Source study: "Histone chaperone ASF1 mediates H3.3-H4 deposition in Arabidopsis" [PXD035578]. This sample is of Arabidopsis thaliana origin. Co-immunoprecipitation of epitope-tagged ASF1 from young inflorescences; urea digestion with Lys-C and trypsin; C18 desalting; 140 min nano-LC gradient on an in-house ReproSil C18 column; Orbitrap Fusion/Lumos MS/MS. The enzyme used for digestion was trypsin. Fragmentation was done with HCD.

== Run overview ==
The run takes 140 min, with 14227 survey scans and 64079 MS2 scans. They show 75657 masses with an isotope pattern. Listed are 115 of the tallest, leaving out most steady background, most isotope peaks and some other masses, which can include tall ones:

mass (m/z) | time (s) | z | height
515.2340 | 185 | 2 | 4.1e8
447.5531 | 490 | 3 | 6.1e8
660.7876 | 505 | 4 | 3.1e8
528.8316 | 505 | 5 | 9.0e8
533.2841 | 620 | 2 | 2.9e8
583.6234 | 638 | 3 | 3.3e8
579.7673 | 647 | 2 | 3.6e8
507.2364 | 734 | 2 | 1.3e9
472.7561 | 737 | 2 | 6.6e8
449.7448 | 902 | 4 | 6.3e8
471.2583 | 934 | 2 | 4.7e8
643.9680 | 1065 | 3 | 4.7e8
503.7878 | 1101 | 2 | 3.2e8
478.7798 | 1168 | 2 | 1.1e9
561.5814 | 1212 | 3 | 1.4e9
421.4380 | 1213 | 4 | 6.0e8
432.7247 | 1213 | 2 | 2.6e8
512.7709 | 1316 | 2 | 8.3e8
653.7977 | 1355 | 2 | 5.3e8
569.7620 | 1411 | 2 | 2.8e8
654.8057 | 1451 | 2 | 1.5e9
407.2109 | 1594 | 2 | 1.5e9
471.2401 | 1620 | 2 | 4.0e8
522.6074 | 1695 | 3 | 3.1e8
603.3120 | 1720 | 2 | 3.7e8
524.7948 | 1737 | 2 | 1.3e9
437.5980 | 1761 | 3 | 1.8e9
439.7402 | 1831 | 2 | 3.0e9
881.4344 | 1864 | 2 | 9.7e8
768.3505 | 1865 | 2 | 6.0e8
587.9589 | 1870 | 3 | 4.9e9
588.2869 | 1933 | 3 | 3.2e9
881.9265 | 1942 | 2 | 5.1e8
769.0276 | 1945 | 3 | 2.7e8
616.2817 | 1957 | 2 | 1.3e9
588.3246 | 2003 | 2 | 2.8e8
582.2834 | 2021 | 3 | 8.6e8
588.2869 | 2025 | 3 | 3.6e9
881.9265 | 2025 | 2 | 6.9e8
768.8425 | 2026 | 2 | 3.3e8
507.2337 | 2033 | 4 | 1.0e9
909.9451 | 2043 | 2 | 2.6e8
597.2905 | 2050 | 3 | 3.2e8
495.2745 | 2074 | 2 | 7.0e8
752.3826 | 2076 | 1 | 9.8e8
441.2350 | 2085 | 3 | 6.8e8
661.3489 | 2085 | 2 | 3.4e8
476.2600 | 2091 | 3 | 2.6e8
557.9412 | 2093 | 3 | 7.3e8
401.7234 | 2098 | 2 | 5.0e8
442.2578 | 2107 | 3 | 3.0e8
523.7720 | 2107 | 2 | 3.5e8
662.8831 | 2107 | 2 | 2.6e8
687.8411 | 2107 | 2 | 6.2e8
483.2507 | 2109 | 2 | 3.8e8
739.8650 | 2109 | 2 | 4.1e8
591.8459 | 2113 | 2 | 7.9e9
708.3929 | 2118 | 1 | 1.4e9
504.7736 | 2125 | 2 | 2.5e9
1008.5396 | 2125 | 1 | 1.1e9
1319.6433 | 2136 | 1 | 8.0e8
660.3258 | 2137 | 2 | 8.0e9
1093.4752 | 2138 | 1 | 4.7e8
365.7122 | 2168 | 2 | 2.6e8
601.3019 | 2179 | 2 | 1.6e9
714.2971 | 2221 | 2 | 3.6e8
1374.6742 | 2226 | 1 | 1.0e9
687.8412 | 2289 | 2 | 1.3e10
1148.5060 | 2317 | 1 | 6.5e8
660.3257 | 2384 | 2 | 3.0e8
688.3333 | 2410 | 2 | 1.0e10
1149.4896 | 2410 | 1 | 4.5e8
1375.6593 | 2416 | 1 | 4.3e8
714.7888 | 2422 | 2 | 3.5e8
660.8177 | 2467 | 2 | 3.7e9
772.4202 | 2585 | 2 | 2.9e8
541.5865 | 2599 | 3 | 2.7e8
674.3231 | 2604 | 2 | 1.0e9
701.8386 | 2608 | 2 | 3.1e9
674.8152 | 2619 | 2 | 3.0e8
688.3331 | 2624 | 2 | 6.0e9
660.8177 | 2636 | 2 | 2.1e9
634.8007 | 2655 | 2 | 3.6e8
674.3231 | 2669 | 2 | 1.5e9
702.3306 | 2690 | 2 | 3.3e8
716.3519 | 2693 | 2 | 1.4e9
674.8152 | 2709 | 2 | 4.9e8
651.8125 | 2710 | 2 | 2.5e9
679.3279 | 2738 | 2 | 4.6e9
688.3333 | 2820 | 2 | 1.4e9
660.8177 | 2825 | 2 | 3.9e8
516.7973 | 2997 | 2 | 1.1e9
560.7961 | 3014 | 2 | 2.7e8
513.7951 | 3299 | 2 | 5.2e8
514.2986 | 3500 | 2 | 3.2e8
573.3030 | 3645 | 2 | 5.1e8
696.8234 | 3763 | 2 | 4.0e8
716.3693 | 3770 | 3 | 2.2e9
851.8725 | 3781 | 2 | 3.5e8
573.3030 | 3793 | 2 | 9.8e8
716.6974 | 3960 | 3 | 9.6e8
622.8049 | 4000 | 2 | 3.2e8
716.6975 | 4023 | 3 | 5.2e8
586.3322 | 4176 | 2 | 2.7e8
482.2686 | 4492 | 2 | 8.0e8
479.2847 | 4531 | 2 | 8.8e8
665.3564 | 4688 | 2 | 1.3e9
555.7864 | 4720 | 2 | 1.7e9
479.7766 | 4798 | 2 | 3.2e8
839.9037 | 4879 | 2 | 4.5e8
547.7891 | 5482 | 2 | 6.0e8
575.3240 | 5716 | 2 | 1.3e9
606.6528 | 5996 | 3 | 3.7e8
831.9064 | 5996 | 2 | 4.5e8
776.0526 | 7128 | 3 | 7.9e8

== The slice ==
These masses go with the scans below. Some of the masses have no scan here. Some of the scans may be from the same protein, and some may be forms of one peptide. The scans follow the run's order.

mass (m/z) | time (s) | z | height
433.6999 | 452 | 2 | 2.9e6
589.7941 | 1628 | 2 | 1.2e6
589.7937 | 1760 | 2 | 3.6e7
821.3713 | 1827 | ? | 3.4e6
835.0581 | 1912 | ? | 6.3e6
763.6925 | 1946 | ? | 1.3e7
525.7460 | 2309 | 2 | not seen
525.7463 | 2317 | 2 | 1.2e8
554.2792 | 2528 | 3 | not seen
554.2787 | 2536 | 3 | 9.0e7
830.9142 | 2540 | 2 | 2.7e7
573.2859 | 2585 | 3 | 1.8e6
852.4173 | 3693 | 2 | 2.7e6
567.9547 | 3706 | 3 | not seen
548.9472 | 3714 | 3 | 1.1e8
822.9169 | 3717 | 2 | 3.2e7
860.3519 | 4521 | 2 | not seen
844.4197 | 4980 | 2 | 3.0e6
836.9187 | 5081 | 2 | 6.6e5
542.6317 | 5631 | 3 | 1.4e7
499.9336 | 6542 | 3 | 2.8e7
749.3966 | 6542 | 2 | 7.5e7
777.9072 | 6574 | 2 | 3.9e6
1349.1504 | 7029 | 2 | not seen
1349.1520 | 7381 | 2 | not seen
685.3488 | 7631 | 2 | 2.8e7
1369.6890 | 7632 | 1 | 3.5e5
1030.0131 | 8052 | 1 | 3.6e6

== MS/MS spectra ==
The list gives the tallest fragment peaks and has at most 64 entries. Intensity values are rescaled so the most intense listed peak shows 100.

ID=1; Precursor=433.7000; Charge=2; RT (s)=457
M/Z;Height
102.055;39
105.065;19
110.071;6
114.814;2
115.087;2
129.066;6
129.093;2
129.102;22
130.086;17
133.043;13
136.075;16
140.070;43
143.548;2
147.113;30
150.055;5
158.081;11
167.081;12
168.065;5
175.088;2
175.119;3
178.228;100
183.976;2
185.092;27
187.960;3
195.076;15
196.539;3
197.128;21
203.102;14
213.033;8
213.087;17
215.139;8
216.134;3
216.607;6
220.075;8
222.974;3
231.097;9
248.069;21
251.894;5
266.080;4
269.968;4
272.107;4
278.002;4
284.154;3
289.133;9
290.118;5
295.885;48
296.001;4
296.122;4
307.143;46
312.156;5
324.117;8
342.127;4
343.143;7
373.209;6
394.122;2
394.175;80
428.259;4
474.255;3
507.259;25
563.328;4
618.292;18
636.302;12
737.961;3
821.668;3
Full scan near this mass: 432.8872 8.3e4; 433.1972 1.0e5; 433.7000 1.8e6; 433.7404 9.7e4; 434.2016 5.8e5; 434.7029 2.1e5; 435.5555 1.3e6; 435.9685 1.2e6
Candidate peptides: {"ETEISC[Carbamidomethyl]K": "95%"}
From: Protein HIRA (HIRA, Q9LXN4)
Fragment assignments: 102.06 [a1], 129.10 [y1-H2O], 130.09 [y1-NH3], 133.04 [C(cam) immonium], 147.11 [y1], 203.10 [a2], 213.09 [b2-H2O], 231.10 [b2], 289.13 [y2-H2O], 290.12 [y2-NH3], 307.14 [y2], 342.13 [b3-H2O], 394.18 [y3], 507.26 [y4], 618.29 [y5-H2O], 636.30 [y5]

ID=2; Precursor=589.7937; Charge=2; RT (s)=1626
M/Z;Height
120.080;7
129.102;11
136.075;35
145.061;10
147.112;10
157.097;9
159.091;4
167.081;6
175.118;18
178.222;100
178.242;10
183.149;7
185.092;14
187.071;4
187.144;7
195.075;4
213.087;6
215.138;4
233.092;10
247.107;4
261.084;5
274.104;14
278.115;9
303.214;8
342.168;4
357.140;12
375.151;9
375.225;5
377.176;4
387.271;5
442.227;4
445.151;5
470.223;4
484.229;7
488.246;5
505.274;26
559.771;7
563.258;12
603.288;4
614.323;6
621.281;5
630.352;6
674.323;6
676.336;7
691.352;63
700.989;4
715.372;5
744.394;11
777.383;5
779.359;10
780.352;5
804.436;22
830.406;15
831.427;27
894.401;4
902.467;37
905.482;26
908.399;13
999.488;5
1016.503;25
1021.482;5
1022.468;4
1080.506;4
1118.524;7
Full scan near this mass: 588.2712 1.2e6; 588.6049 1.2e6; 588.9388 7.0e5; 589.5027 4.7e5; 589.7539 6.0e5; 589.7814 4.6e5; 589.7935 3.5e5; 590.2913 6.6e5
Candidate peptides: unidentified

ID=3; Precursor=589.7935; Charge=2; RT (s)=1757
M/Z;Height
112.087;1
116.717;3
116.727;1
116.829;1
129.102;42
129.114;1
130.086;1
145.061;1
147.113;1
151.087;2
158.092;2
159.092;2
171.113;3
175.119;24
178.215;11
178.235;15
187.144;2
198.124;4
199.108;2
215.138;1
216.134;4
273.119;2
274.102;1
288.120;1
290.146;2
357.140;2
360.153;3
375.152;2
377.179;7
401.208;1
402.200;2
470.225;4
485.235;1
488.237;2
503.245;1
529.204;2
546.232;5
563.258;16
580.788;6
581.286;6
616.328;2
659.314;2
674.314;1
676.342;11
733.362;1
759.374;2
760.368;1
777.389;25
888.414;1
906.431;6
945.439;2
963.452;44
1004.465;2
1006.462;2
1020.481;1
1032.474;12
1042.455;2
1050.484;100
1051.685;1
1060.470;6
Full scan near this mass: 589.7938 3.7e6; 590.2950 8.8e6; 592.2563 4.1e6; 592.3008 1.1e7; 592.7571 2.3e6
Candidate peptides: {"KSGETLWSDR": "99%"}
From: Protein HIRA (HIRA, Q9LXN4)
Fragment assignments: 112.09 [R-NH3 immonium], 129.11 [R immonium], 145.06 [internal SG], 158.09 [y1-NH3], 159.09 [W immonium], 175.12 [y1], 187.14 [internal TL-CO], 198.12 [b2-H2O], 199.11 [b2-NH3], 215.14 [internal TL], 216.13 [b2], 273.12 [y2-NH3], 274.10 [internal SGE], 288.12 [internal GET], 290.15 [y2], 360.15 [y3-NH3], 375.15 [internal SGET], 377.18 [y3], 402.20 [b4], 485.24 [b5-H2O], 503.25 [b5], 546.23 [y4-NH3], 563.26 [y4], 580.79 [precursor-H2O 2+], 581.29 [precursor-NH3 2+], 616.33 [b6], 659.31 [y5-NH3], 676.34 [y5], 759.37 [y6-H2O], 760.37 [y6-NH3], 777.39 [y6], 888.41 [y7-H2O], 906.43 [y7], 945.44 [y8-H2O], 963.45 [y8], 1004.47 [b9], 1032.47 [y9-H2O], 1050.48 [y9]

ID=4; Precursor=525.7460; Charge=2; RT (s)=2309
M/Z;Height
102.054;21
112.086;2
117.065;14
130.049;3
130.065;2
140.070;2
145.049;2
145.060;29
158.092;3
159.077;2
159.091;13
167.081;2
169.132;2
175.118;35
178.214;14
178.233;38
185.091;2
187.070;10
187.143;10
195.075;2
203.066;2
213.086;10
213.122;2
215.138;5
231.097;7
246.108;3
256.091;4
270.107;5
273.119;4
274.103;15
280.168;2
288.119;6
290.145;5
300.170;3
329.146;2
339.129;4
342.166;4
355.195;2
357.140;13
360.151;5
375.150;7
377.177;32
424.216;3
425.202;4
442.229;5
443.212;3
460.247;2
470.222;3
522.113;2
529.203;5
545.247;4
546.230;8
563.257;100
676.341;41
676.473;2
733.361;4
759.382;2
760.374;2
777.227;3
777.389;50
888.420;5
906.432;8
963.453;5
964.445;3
Against scan 3, the neutral mass is about 128.10 Da lighter. Shared peaks include that scan's y1, y2, y3, y4, y5, y6, y7 and y8. Shifted by that mass: that scan's b4 to 274.10 (b3 here), b5 to 375.15 (b4 here).
Candidate peptides: {"SGETLWSDR": "99%"}
From: Protein HIRA (HIRA, Q9LXN4)
Fragment assignments: 102.05 [E immonium], 112.09 [R-NH3 immonium], 117.07 [a2], 145.06 [b2], 158.09 [y1-NH3], 159.08 [internal GE-CO], 159.09 [W immonium], 175.12 [y1], 187.07 [internal GE], 187.14 [internal TL-CO], 203.07 [internal SD], 213.09 [internal ET-H2O], 215.14 [internal TL], 231.10 [internal ET], 246.11 [a3], 256.09 [b3-H2O], 270.11 [internal GET-H2O], 273.12 [y2-NH3], 274.10 [b3], 288.12 [internal GET], 290.15 [y2], 300.17 [internal LW], 357.14 [b4-H2O], 360.15 [y3-NH3], 375.15 [b4], 377.18 [y3], 470.22 [b5-H2O], 545.25 [y4-H2O], 546.23 [y4-NH3], 563.26 [y4], 676.34 [y5], 759.38 [y6-H2O], 777.39 [y6], 888.42 [y7-H2O], 906.43 [y7], 963.45 [y8]

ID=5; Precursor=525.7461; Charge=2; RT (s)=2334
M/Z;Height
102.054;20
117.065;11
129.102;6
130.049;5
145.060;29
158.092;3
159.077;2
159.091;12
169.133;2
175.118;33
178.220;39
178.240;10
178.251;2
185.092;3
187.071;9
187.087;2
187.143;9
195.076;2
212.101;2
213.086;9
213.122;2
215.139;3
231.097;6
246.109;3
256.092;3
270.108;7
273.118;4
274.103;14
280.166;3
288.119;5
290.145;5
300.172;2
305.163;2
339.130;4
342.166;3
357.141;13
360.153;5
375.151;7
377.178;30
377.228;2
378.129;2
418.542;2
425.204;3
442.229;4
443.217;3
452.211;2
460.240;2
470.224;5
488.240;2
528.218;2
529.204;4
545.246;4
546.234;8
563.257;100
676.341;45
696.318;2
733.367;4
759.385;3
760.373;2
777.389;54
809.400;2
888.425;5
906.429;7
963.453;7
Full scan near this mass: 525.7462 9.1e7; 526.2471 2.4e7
The same precursor as scan 4 and at about the same time. Shared peaks include that scan's y1, y2, y3, y4, y5, y6, y7 and y8.
Candidate peptides: {"SGETLWSDR": "99%"}
From: Protein HIRA (HIRA, Q9LXN4)
Fragment assignments: 102.05 [E immonium], 117.07 [a2], 145.06 [b2], 158.09 [y1-NH3], 159.08 [internal GE-CO], 159.09 [W immonium], 175.12 [y1], 187.07 [internal GE], 187.14 [internal TL-CO], 213.09 [internal ET-H2O], 215.14 [internal TL], 231.10 [internal ET], 246.11 [a3], 256.09 [b3-H2O], 270.11 [internal GET-H2O], 273.12 [y2-NH3], 274.10 [b3], 288.12 [internal GET], 290.15 [y2], 300.17 [internal LW], 357.14 [b4-H2O], 360.15 [y3-NH3], 375.15 [b4], 377.18 [y3], 460.24 [a5], 470.22 [b5-H2O], 488.24 [b5], 545.25 [y4-H2O], 546.23 [y4-NH3], 563.26 [y4], 676.34 [y5], 759.39 [y6-H2O], 777.39 [y6], 888.43 [y7-H2O], 906.43 [y7], 963.45 [y8]

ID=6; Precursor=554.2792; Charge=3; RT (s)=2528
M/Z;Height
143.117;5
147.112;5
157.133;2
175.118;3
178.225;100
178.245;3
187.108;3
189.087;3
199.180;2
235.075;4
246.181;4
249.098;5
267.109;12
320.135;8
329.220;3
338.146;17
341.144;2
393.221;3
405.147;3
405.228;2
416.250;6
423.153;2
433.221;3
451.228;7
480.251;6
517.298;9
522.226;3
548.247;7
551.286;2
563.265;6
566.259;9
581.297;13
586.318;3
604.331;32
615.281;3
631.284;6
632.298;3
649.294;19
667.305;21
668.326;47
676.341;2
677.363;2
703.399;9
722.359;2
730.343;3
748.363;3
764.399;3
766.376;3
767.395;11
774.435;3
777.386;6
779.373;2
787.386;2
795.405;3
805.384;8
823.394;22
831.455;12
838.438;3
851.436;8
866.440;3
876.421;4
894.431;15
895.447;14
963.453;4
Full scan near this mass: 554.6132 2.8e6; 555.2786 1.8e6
Candidate peptides: {"EHALDTVGAVSTSM[Oxidation]VK": "99%"}
From: Protein HIRA (HIRA, Q9LXN4)
Fragment assignments: 147.11 [y1], 187.11 [internal VS], 189.09 [internal ST], 235.08 [internal SM[Oxidation]], 246.18 [y2], 249.10 [b2-H2O], 267.11 [b2], 320.14 [b3-H2O], 329.22 [y3-CH4SO], 338.15 [b3], 393.22 [y3], 416.25 [y4-CH4SO], 423.15 [internal STSM[Oxidation]], 433.22 [b4-H2O], 451.23 [b4], 480.25 [y4], 517.30 [y5-CH4SO], 548.25 [b5-H2O], 566.26 [b5], 581.30 [y5], 604.33 [y6-CH4SO], 649.29 [b6-H2O], 667.31 [b6], 668.33 [y6], 703.40 [y7-CH4SO], 748.36 [b7-H2O], 766.38 [b7], 767.40 [y7], 774.44 [y8-CH4SO], 795.41 [a8], 805.38 [b8-H2O], 823.39 [b8], 831.46 [y9-CH4SO], 838.44 [y8], 866.44 [a9], 876.42 [b9-H2O], 894.43 [b9], 895.45 [y9]

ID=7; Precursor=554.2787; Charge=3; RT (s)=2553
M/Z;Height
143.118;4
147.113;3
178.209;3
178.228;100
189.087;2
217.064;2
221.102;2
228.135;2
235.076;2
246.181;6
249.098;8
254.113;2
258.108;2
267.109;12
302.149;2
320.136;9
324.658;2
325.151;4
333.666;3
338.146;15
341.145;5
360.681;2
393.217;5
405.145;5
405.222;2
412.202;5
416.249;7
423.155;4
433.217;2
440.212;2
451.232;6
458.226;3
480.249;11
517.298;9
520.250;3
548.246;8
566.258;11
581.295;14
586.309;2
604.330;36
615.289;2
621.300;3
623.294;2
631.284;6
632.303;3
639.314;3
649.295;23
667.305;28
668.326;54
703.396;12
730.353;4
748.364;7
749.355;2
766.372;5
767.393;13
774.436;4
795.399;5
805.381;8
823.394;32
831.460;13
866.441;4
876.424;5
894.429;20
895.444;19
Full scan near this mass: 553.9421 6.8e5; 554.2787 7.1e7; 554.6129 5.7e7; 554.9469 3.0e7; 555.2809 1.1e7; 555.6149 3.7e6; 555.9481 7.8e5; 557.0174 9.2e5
The same precursor as scan 6 and at about the same time. Recurring here: scan 6's y1, y2, y3, y4, y5, y6, y7 and y9.
Candidate peptides: {"EHALDTVGAVSTSM[Oxidation]VK": "99%"}
From: Protein HIRA (HIRA, Q9LXN4)
Fragment assignments: 147.11 [y1], 189.09 [internal ST], 217.06 [internal SM[Oxidation]-H2O], 228.14 [internal VGA], 235.08 [internal SM[Oxidation]], 246.18 [y2], 249.10 [b2-H2O], 267.11 [b2], 320.14 [b3-H2O], 325.15 [b6-H2O 2+], 338.15 [b3], 393.22 [y3], 412.20 [b8 2+], 416.25 [y4-CH4SO], 423.16 [internal STSM[Oxidation]], 433.22 [b4-H2O], 451.23 [b4], 480.25 [y4], 517.30 [y5-CH4SO], 548.25 [b5-H2O], 566.26 [b5], 581.30 [y5], 604.33 [y6-CH4SO], 639.31 [a6], 649.30 [b6-H2O], 667.31 [b6], 668.33 [y6], 703.40 [y7-CH4SO], 748.36 [b7-H2O], 766.37 [b7], 767.39 [y7], 774.44 [y8-CH4SO], 795.40 [a8], 805.38 [b8-H2O], 823.39 [b8], 831.46 [y9-CH4SO], 866.44 [a9], 876.42 [b9-H2O], 894.43 [b9], 895.44 [y9]

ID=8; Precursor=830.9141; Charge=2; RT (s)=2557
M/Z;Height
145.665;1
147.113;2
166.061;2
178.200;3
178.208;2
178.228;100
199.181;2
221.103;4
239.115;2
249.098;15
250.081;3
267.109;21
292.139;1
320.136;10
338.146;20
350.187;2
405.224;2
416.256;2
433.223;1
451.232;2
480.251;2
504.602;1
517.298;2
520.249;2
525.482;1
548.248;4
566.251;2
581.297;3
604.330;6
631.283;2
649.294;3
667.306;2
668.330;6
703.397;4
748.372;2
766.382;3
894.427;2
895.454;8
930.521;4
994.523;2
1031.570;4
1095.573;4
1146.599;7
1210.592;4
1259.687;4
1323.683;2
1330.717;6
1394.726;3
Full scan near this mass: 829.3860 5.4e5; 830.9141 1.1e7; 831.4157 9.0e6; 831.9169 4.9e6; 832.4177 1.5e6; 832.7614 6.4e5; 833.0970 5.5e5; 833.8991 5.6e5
Same neutral mass as scan 7, in a different charge state and at about the same time. Recurring here: scan 7's b6, b7, b9, y1, y4, y5, y6 and y9.
Candidate peptides: {"EHALDTVGAVSTSM[Oxidation]VK": "99%"}
From: Protein HIRA (HIRA, Q9LXN4)
Fragment assignments: 147.11 [y1], 239.12 [a2], 249.10 [b2-H2O], 267.11 [b2], 320.14 [b3-H2O], 338.15 [b3], 433.22 [b4-H2O], 451.23 [b4], 480.25 [y4], 517.30 [y5-CH4SO], 548.25 [b5-H2O], 566.25 [b5], 581.30 [y5], 604.33 [y6-CH4SO], 649.29 [b6-H2O], 667.31 [b6], 668.33 [y6], 703.40 [y7-CH4SO], 748.37 [b7-H2O], 766.38 [b7], 894.43 [b9], 895.45 [y9], 930.52 [y10-CH4SO], 994.52 [y10], 1031.57 [y11-CH4SO], 1095.57 [y11], 1146.60 [y12-CH4SO], 1210.59 [y12], 1259.69 [y13-CH4SO], 1323.68 [y13], 1330.72 [y14-CH4SO], 1394.73 [y14]

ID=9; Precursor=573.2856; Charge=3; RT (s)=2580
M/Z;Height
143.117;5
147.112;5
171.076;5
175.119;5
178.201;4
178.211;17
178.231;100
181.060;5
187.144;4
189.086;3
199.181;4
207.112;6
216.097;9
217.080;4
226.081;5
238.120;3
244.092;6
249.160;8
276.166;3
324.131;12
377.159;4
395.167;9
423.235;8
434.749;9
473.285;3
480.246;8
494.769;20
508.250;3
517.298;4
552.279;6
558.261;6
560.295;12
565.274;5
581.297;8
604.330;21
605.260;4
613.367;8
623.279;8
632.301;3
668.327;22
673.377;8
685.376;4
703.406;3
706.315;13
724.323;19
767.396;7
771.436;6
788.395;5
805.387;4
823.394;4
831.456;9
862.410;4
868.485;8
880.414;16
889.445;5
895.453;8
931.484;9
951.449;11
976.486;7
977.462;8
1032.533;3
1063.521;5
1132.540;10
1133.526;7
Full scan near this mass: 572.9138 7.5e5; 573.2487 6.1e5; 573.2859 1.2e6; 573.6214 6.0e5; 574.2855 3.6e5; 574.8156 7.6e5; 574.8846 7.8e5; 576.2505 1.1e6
Relative to scan 6, the neutral mass is about 57.02 Da heavier. Shared peaks include that scan's y1, y4, y5, y6, y7 and y9. Moved by the same mass: that scan's b2 to 324.13, b3 to 395.17, b4 to 508.25, b5 to 623.28, b6 to 724.32.
Candidate peptides: {"[Carbamidomethyl]-EHALDTVGAVSTSM[Oxidation]VK": "55%", "EH[Carbamidomethyl]ALDTVGAVSTSM[Oxidation]VK": "15%"}
From: Protein HIRA (HIRA, Q9LXN4), if the peptide is right
Fragment assignments, assuming the first: 147.11 [y1], 324.13 [b2], 377.16 [b3-H2O], 395.17 [b3], 480.25 [y4], 508.25 [b4], 517.30 [y5-CH4SO], 581.30 [y5], 604.33 [y6-CH4SO], 623.28 [b5], 668.33 [y6], 706.32 [b6-H2O], 724.32 [b6], 767.40 [y7], 805.39 [b7-H2O], 823.39 [b7], 831.46 [y9-CH4SO], 862.41 [b8-H2O], 880.41 [b8], 895.45 [y9], 951.45 [b9]

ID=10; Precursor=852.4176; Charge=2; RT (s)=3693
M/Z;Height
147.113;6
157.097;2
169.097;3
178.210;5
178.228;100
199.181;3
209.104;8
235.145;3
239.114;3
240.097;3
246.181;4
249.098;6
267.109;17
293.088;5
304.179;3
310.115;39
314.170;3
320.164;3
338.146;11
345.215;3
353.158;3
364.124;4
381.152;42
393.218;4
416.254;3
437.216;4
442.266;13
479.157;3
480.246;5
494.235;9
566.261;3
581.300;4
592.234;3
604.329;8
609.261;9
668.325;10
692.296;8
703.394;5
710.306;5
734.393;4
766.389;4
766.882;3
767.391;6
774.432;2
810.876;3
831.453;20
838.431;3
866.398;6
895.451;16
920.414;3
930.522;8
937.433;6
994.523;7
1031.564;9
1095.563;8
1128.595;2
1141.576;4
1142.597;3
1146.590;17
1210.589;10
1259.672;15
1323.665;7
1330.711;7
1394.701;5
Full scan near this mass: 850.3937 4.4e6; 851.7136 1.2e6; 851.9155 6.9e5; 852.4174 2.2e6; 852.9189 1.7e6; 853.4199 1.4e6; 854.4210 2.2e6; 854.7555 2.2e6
Against scan 6, the neutral mass is about 43.00 Da heavier. The peaks in common include that scan's y2, y3, y4, y5, y6, y7, y8 and y9. Moved by the same mass: that scan's b2 to 310.12, b3 to 381.15, b4 to 494.24, b5 to 609.26, b6 to 710.31.
Candidate peptides: {"[Carbamyl]-EHALDTVGAVSTSM[Oxidation]VK": "90%"}
From: Protein HIRA (HIRA, Q9LXN4)
Fragment assignments: 147.11 [y1], 157.10 [internal VG], 209.10 [internal HA], 246.18 [y2], 310.12 [b2], 353.16 [a3], 381.15 [b3], 393.22 [y3], 437.22 [internal HALD], 480.25 [y4], 494.24 [b4], 581.30 [y5], 604.33 [y6-CH4SO], 609.26 [b5], 668.33 [y6], 692.30 [b6-H2O], 703.39 [y7-CH4SO], 710.31 [b6], 734.39 [y15-CH4SO 2+], 766.39 [y15 2+], 767.39 [y7], 774.43 [y8-CH4SO], 831.45 [y9-CH4SO], 838.43 [y8], 866.40 [b8], 895.45 [y9], 930.52 [y10-CH4SO], 937.43 [b9], 994.52 [y10], 1031.56 [y11-CH4SO], 1095.56 [y11], 1146.59 [y12-CH4SO], 1210.59 [y12], 1259.67 [y13-CH4SO], 1323.67 [y13], 1330.71 [y14-CH4SO], 1394.70 [y14]

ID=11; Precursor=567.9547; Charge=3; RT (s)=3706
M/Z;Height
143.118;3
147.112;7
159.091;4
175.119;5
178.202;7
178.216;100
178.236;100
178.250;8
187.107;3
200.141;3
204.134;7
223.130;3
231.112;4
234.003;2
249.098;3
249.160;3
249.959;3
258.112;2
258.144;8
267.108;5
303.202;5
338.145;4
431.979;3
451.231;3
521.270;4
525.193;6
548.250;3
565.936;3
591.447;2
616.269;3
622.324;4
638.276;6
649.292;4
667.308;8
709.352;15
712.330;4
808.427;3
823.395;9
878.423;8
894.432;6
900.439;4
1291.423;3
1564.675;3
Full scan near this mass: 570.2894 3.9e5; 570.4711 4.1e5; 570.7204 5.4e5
Against scan 6, this peptide measures about 41.03 Da heavier. Shared peaks include scan 6's b2, b3, b4, b6, b8 and b9. Shifted by that mass: that scan's y4 to 521.27, y5 to 622.32, y6 to 709.35, y7 to 808.43.
Candidate peptides: {"EHALDTVGAVSTSMVK[Carbamidomethyl]": "75%"}
From: Protein HIRA (HIRA, Q9LXN4), if the peptide is right
Fragment assignments: 187.11 [y1-NH3], 204.13 [y1], 249.10 [b2-H2O], 258.14 [internal TVG], 267.11 [b2], 303.20 [y2], 338.15 [b3], 451.23 [b4], 521.27 [y4], 548.25 [b5-H2O], 622.32 [y5], 649.29 [b6-H2O], 667.31 [b6], 709.35 [y6], 808.43 [y7], 823.40 [b8], 894.43 [b9]

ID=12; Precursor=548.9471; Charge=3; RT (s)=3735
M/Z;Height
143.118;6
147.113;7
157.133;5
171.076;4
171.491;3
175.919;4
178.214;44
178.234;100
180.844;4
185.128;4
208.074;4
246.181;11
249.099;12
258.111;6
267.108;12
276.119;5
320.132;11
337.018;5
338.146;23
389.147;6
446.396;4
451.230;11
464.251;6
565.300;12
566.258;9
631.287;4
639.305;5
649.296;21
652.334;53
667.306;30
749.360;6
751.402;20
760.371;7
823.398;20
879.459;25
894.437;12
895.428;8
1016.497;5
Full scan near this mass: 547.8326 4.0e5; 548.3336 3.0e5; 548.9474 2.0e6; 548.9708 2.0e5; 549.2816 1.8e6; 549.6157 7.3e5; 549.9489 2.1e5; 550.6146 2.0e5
Against scan 8, this peptide measures about 15.99 Da lighter. The peaks in common include scan 8's b2, b3, b4, b5, b6, b9 and y1. Moved by the same mass: scan 8's y4 to 464.25, y5 to 565.30, y6 to 652.33, y9 to 879.46.
Candidate peptides: {"EHALDTVGAVSTSMVK": "99%"}
From: Protein HIRA (HIRA, Q9LXN4)
Fragment assignments: 147.11 [y1], 157.13 [internal AL-CO], 185.13 [internal AL], 246.18 [y2], 249.10 [b2-H2O], 258.11 [internal STS-H2O], 267.11 [b2], 276.12 [internal STS], 320.13 [b3-H2O], 338.15 [b3], 451.23 [b4], 464.25 [y4], 565.30 [y5], 566.26 [b5], 649.30 [b6-H2O], 652.33 [y6], 667.31 [b6], 751.40 [y7], 823.40 [b8], 879.46 [y9], 894.44 [b9]

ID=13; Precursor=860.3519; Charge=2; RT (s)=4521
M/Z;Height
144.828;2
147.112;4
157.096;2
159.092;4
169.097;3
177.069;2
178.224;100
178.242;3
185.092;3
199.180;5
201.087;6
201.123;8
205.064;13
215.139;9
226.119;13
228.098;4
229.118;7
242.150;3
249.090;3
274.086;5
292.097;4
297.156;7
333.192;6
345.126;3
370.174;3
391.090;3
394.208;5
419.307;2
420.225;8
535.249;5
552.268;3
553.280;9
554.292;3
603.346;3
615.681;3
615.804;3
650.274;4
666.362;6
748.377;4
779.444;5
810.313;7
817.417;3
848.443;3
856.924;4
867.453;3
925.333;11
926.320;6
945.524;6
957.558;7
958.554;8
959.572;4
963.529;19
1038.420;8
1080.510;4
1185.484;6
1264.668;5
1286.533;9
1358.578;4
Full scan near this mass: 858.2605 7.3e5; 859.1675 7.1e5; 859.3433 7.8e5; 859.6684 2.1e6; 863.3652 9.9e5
Candidate peptides: {"M[Oxidation]GSAATFIDC[Carbamidomethyl]DDSWK": "99%"}
From: Protein HIRA (HIRA, Q9LXN4)
Fragment assignments: 147.11 [y1], 159.09 [W immonium], 177.07 [a2], 205.06 [b2], 228.10 [b3-CH4SO], 274.09 [b3-H2O], 292.10 [b3], 333.19 [y2], 345.13 [b4-H2O], 370.17 [b5-CH4SO], 391.09 [internal DC[Carbamidomethyl]D], 420.23 [y3], 535.25 [y4], 650.27 [y5], 810.31 [y6], 925.33 [y7], 1038.42 [y8], 1185.48 [y9], 1286.53 [y10]

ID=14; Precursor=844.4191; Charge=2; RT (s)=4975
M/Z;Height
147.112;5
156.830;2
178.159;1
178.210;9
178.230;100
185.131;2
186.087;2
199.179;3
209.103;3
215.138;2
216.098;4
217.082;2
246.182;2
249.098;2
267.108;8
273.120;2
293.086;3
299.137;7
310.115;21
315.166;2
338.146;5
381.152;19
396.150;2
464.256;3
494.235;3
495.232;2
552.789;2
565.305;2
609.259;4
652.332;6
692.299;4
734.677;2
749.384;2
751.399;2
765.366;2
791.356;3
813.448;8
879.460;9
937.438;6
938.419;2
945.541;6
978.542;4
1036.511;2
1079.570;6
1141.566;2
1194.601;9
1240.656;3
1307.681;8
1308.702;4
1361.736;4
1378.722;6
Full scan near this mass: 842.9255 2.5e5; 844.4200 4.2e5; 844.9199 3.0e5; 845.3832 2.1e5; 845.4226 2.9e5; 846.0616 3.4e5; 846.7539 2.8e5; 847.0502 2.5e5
Against scan 10, this peptide measures about 16.00 Da lighter. Recurring here: scan 10's b2, b3, b4, b5, b9, y1 and y2. Moved by the same mass: that scan's y4 to 464.26, y5 to 565.31, y6 to 652.33, y7 to 751.40, y9 to 879.46.
Candidate peptides: {"[Carbamyl]-EHALDTVGAVSTSMVK": "90%"}
From: Protein HIRA (HIRA, Q9LXN4)
Fragment assignments: 147.11 [y1], 246.18 [y2], 310.12 [b2], 315.17 [internal GAVS], 381.15 [b3], 464.26 [y4], 494.24 [b4], 565.31 [y5], 609.26 [b5], 652.33 [y6], 692.30 [b6-H2O], 749.38 [y15-H2O 2+], 751.40 [y7], 879.46 [y9], 937.44 [b9], 978.54 [y10], 1036.51 [b10], 1079.57 [y11], 1194.60 [y12], 1307.68 [y13], 1378.72 [y14]

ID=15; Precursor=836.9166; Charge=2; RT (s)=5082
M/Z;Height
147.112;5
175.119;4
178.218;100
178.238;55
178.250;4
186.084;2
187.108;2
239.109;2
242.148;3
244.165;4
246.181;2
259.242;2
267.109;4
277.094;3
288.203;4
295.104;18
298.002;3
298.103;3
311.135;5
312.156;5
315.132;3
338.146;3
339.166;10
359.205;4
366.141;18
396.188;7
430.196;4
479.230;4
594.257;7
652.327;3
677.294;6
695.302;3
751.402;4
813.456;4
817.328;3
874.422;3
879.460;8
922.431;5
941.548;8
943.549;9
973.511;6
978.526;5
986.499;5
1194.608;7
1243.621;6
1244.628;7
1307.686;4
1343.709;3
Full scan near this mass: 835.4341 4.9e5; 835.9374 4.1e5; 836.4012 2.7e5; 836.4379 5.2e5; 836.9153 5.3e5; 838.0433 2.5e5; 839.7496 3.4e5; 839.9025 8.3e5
Against scan 12, the neutral mass is about 28.00 Da heavier. Shared peaks include scan 12's y1, y2, y6, y7 and y9. Shifted by that mass: scan 12's b2 to 295.10, b3 to 366.14, b4 to 479.23, b5 to 594.26, b6 to 695.30.
Candidate peptides: {"[Formyl]-EHALDTVGAVSTSMVK": "90%"}
From: Protein HIRA (HIRA, Q9LXN4)
Fragment assignments: 147.11 [y1], 246.18 [y2], 267.11 [a2], 277.09 [b2-H2O], 295.10 [b2], 338.15 [a3], 366.14 [b3], 479.23 [b4], 594.26 [b5], 652.33 [y6], 677.29 [b6-H2O], 695.30 [b6], 751.40 [y7], 879.46 [y9], 922.43 [b9], 978.53 [y10], 1194.61 [y12], 1307.69 [y13]

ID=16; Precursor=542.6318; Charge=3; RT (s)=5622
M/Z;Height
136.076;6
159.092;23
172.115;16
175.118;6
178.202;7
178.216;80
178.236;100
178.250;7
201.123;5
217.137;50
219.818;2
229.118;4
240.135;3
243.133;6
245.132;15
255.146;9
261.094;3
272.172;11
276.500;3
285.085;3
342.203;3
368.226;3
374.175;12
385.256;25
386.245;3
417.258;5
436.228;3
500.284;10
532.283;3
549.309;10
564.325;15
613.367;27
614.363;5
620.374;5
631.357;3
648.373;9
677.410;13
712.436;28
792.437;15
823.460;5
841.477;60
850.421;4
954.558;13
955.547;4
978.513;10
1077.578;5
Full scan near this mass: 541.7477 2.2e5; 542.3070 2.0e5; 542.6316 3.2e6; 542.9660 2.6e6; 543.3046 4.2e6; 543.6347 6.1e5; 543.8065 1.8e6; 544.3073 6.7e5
Candidate peptides: {"KGSLYVWDLFNRK": "99%"}
From: Protein HIRA (HIRA, Q9LXN4)
Fragment assignments: 136.08 [Y immonium], 159.09 [W immonium], 255.15 [b3-H2O], 368.23 [b4-H2O], 386.25 [b4], 417.26 [y3], 532.28 [b5-NH3], 549.31 [b5], 564.33 [y4], 620.37 [a6], 648.37 [b6], 677.41 [y5], 792.44 [y6], 978.51 [y7], 1077.58 [y8]

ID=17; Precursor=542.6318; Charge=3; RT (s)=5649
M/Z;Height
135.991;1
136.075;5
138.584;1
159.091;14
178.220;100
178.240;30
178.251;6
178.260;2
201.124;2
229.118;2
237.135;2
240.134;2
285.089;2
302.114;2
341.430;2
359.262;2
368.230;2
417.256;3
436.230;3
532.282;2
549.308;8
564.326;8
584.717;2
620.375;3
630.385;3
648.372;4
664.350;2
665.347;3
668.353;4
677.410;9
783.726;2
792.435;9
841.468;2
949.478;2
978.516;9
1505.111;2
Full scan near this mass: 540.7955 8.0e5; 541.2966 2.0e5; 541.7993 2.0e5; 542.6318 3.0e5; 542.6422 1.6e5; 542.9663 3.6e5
The same precursor as scan 16 and at about the same time. Recurring here: scan 16's b5, b6, y3, y4, y5, y6 and y7.
Candidate peptides: {"KGSLYVWDLFNRK": "99%"}
From: Protein HIRA (HIRA, Q9LXN4)
Fragment assignments: 136.08 [Y immonium], 159.09 [W immonium], 368.23 [b4-H2O], 417.26 [y3], 532.28 [b5-NH3], 549.31 [b5], 564.33 [y4], 620.38 [a6], 648.37 [b6], 677.41 [y5], 792.44 [y6], 949.48 [b8], 978.52 [y7]

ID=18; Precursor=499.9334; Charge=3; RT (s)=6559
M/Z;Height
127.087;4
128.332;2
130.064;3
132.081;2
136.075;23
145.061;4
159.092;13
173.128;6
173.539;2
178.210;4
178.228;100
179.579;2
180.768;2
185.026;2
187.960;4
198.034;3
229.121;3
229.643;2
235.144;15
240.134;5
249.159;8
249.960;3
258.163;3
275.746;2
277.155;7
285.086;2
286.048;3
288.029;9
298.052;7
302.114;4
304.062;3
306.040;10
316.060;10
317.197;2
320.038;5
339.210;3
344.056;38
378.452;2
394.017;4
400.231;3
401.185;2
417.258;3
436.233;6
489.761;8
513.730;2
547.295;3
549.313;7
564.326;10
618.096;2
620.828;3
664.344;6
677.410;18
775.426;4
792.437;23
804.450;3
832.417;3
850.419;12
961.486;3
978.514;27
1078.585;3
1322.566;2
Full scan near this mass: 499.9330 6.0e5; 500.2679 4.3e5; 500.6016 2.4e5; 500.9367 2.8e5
Compared with scan 16, the neutral mass is about 128.10 Da lighter. The peaks in common include that scan's y3, y4, y5, y6 and y7.
Candidate peptides: {"GSLYVWDLFNRK": "99%"}
From: Protein HIRA (HIRA, Q9LXN4)
Fragment assignments: 136.08 [Y immonium], 145.06 [b2], 159.09 [W immonium], 240.13 [b3-H2O], 339.21 [y5 2+], 400.23 [y3-NH3], 401.19 [internal VWD], 417.26 [y3], 489.76 [y7 2+], 547.30 [y4-NH3], 564.33 [y4], 620.83 [y9 2+], 677.41 [y5], 792.44 [y6], 961.49 [y7-NH3], 978.51 [y7]

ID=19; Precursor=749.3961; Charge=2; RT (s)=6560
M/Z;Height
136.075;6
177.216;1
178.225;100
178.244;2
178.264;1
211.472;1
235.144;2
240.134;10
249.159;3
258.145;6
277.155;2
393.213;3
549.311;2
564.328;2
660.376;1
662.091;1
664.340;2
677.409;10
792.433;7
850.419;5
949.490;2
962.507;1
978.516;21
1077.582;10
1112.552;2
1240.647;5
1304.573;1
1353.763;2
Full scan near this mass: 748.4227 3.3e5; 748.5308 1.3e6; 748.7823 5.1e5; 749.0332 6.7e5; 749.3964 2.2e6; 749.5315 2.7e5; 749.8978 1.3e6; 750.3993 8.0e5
Same neutral mass as scan 18, at another charge and at about the same time. Shared peaks include scan 18's y4, y5, y6 and y7.
Candidate peptides: {"GSLYVWDLFNRK": "99%"}
From: Protein HIRA (HIRA, Q9LXN4)
Fragment assignments: 136.08 [Y immonium], 240.13 [b3-H2O], 258.15 [b3], 564.33 [y4], 660.38 [y5-NH3], 677.41 [y5], 792.43 [y6], 978.52 [y7], 1077.58 [y8], 1240.65 [y9]

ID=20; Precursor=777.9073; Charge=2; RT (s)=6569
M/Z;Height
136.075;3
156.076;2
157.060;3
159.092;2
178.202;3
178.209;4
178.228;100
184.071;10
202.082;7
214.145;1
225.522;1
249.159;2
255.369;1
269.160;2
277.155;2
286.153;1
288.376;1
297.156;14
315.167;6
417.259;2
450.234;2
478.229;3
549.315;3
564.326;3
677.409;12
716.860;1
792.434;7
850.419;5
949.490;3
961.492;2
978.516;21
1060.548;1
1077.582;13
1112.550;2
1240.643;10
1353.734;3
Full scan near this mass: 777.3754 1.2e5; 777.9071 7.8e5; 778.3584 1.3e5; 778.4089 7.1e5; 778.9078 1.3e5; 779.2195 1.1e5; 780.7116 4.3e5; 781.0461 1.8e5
Relative to scan 18, this peptide measures about 57.02 Da heavier. Shared peaks include scan 18's y3, y4, y5, y6 and y7. Shifted by that mass: that scan's b2 to 202.08.
Candidate peptides: {"[Carbamidomethyl]-GSLYVWDLFNRK": "70%"}
From: Protein HIRA (HIRA, Q9LXN4), if the peptide is right
Fragment assignments: 136.08 [Y immonium], 159.09 [W immonium], 184.07 [b2-H2O], 202.08 [b2], 249.16 [internal LY-CO], 277.16 [internal LY], 286.15 [internal VW], 297.16 [b3-H2O], 315.17 [b3], 417.26 [y3], 450.23 [a4], 478.23 [b4], 564.33 [y4], 677.41 [y5], 792.43 [y6], 961.49 [y7-NH3], 978.52 [y7], 1060.55 [y8-NH3], 1077.58 [y8], 1240.64 [y9], 1353.73 [y10]

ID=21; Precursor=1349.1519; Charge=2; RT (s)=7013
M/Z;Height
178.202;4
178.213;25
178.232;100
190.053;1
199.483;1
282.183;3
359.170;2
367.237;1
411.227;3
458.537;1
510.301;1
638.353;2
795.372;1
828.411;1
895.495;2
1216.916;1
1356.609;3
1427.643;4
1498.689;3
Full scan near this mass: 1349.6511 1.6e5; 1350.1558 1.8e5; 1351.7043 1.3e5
Candidate peptides: {"VTVLAGNPNFWAAGC[Carbamidomethyl]EDGSLQVYTK": "90%"}
From: Protein HIRA (HIRA, Q9LXN4)
Fragment assignments: 282.18 [b3-H2O], 411.23 [y3], 510.30 [y4], 638.35 [y5], 895.50 [y8], 1356.61 [y12], 1427.64 [y13], 1498.69 [y14]

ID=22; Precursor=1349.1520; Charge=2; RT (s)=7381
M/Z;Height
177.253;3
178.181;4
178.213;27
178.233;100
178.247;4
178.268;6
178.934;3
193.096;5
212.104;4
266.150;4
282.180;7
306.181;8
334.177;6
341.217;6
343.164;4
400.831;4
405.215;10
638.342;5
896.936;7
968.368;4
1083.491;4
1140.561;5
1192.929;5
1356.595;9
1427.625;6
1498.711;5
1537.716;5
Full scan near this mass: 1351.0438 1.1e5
The same precursor as scan 21, but 6 min later. The peaks in common include scan 21's y5, y12, y13 and y14.
Candidate peptides: {"VTVLAGNPNFWAAGC[Carbamidomethyl]EDGSLQVYTK": "60%"}
From: Protein HIRA (HIRA, Q9LXN4), if the peptide is right
Fragment assignments: 282.18 [b3-H2O], 638.34 [y5], 1356.60 [y12], 1427.63 [y13], 1498.71 [y14]

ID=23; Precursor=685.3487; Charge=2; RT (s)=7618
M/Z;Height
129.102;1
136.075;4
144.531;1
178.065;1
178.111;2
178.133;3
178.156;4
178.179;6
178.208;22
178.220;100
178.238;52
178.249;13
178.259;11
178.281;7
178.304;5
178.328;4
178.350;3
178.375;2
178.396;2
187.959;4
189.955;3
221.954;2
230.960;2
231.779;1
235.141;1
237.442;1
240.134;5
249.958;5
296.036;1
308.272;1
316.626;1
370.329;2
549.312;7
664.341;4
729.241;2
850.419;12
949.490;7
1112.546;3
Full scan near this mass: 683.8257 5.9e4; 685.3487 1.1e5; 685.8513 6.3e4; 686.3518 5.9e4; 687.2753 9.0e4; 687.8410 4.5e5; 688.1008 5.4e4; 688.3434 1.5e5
Relative to scan 19, the neutral mass is about 128.09 Da lighter. Moved by the same mass: that scan's y5 to 549.31 (y4 here), y6 to 664.34 (y5 here), y7 to 850.42 (y6 here), y8 to 949.49 (y7 here), y9 to 1112.55 (y8 here).
Candidate peptides: {"GSLYVWDLFNR": "90%"}
From: Protein HIRA (HIRA, Q9LXN4)
Fragment assignments: 136.08 [Y immonium], 240.13 [b3-H2O], 549.31 [y4], 664.34 [y5], 850.42 [y6], 949.49 [y7], 1112.55 [y8]

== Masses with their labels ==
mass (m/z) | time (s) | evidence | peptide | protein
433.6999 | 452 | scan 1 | ETEISC[Carbamidomethyl]K | HIRA
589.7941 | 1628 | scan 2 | not assigned | -
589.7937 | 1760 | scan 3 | KSGETLWSDR | HIRA
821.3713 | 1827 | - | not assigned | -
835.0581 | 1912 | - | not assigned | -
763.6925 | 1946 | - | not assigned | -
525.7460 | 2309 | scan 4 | SGETLWSDR | HIRA
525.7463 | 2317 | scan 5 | SGETLWSDR | HIRA
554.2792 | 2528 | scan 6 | EHALDTVGAVSTSM[Oxidation]VK | HIRA
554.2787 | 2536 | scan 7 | EHALDTVGAVSTSM[Oxidation]VK | HIRA
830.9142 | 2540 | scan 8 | EHALDTVGAVSTSM[Oxidation]VK | HIRA
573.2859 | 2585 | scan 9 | [Carbamidomethyl]-EHALDTVGAVSTSM[Oxidation]VK (uncertain) | HIRA, if the peptide is right
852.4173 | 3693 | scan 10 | [Carbamyl]-EHALDTVGAVSTSM[Oxidation]VK | HIRA
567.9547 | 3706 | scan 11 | EHALDTVGAVSTSMVK[Carbamidomethyl] (uncertain) | HIRA, if the peptide is right
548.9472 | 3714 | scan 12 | EHALDTVGAVSTSMVK | HIRA
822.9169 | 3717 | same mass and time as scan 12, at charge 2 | EHALDTVGAVSTSMVK | HIRA
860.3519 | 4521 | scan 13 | M[Oxidation]GSAATFIDC[Carbamidomethyl]DDSWK | HIRA
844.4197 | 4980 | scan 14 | [Carbamyl]-EHALDTVGAVSTSMVK | HIRA
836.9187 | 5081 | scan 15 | [Formyl]-EHALDTVGAVSTSMVK | HIRA
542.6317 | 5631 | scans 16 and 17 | KGSLYVWDLFNRK | HIRA
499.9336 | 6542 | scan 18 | GSLYVWDLFNRK | HIRA
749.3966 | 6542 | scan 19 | GSLYVWDLFNRK | HIRA
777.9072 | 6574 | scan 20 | [Carbamidomethyl]-GSLYVWDLFNRK (uncertain) | HIRA, if the peptide is right
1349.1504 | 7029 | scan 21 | VTVLAGNPNFWAAGC[Carbamidomethyl]EDGSLQVYTK | HIRA
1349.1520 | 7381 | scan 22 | VTVLAGNPNFWAAGC[Carbamidomethyl]EDGSLQVYTK (uncertain) | HIRA, if the peptide is right
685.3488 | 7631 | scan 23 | GSLYVWDLFNR | HIRA
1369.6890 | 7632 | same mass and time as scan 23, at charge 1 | GSLYVWDLFNR | HIRA
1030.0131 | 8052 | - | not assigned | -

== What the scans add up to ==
- Scans 1, 3, 4, 5, 6, 7, 8, 10, 12, 13, 14, 15, 16, 17, 18, 19, 21 and 23: 9 peptides of Protein HIRA (HIRA, Q9LXN4). These scans cover residues 618-650, 655-679, 690-704 and 711-723 of its 1024 residues. Scans 9, 11, 20 and 22 may belong here too.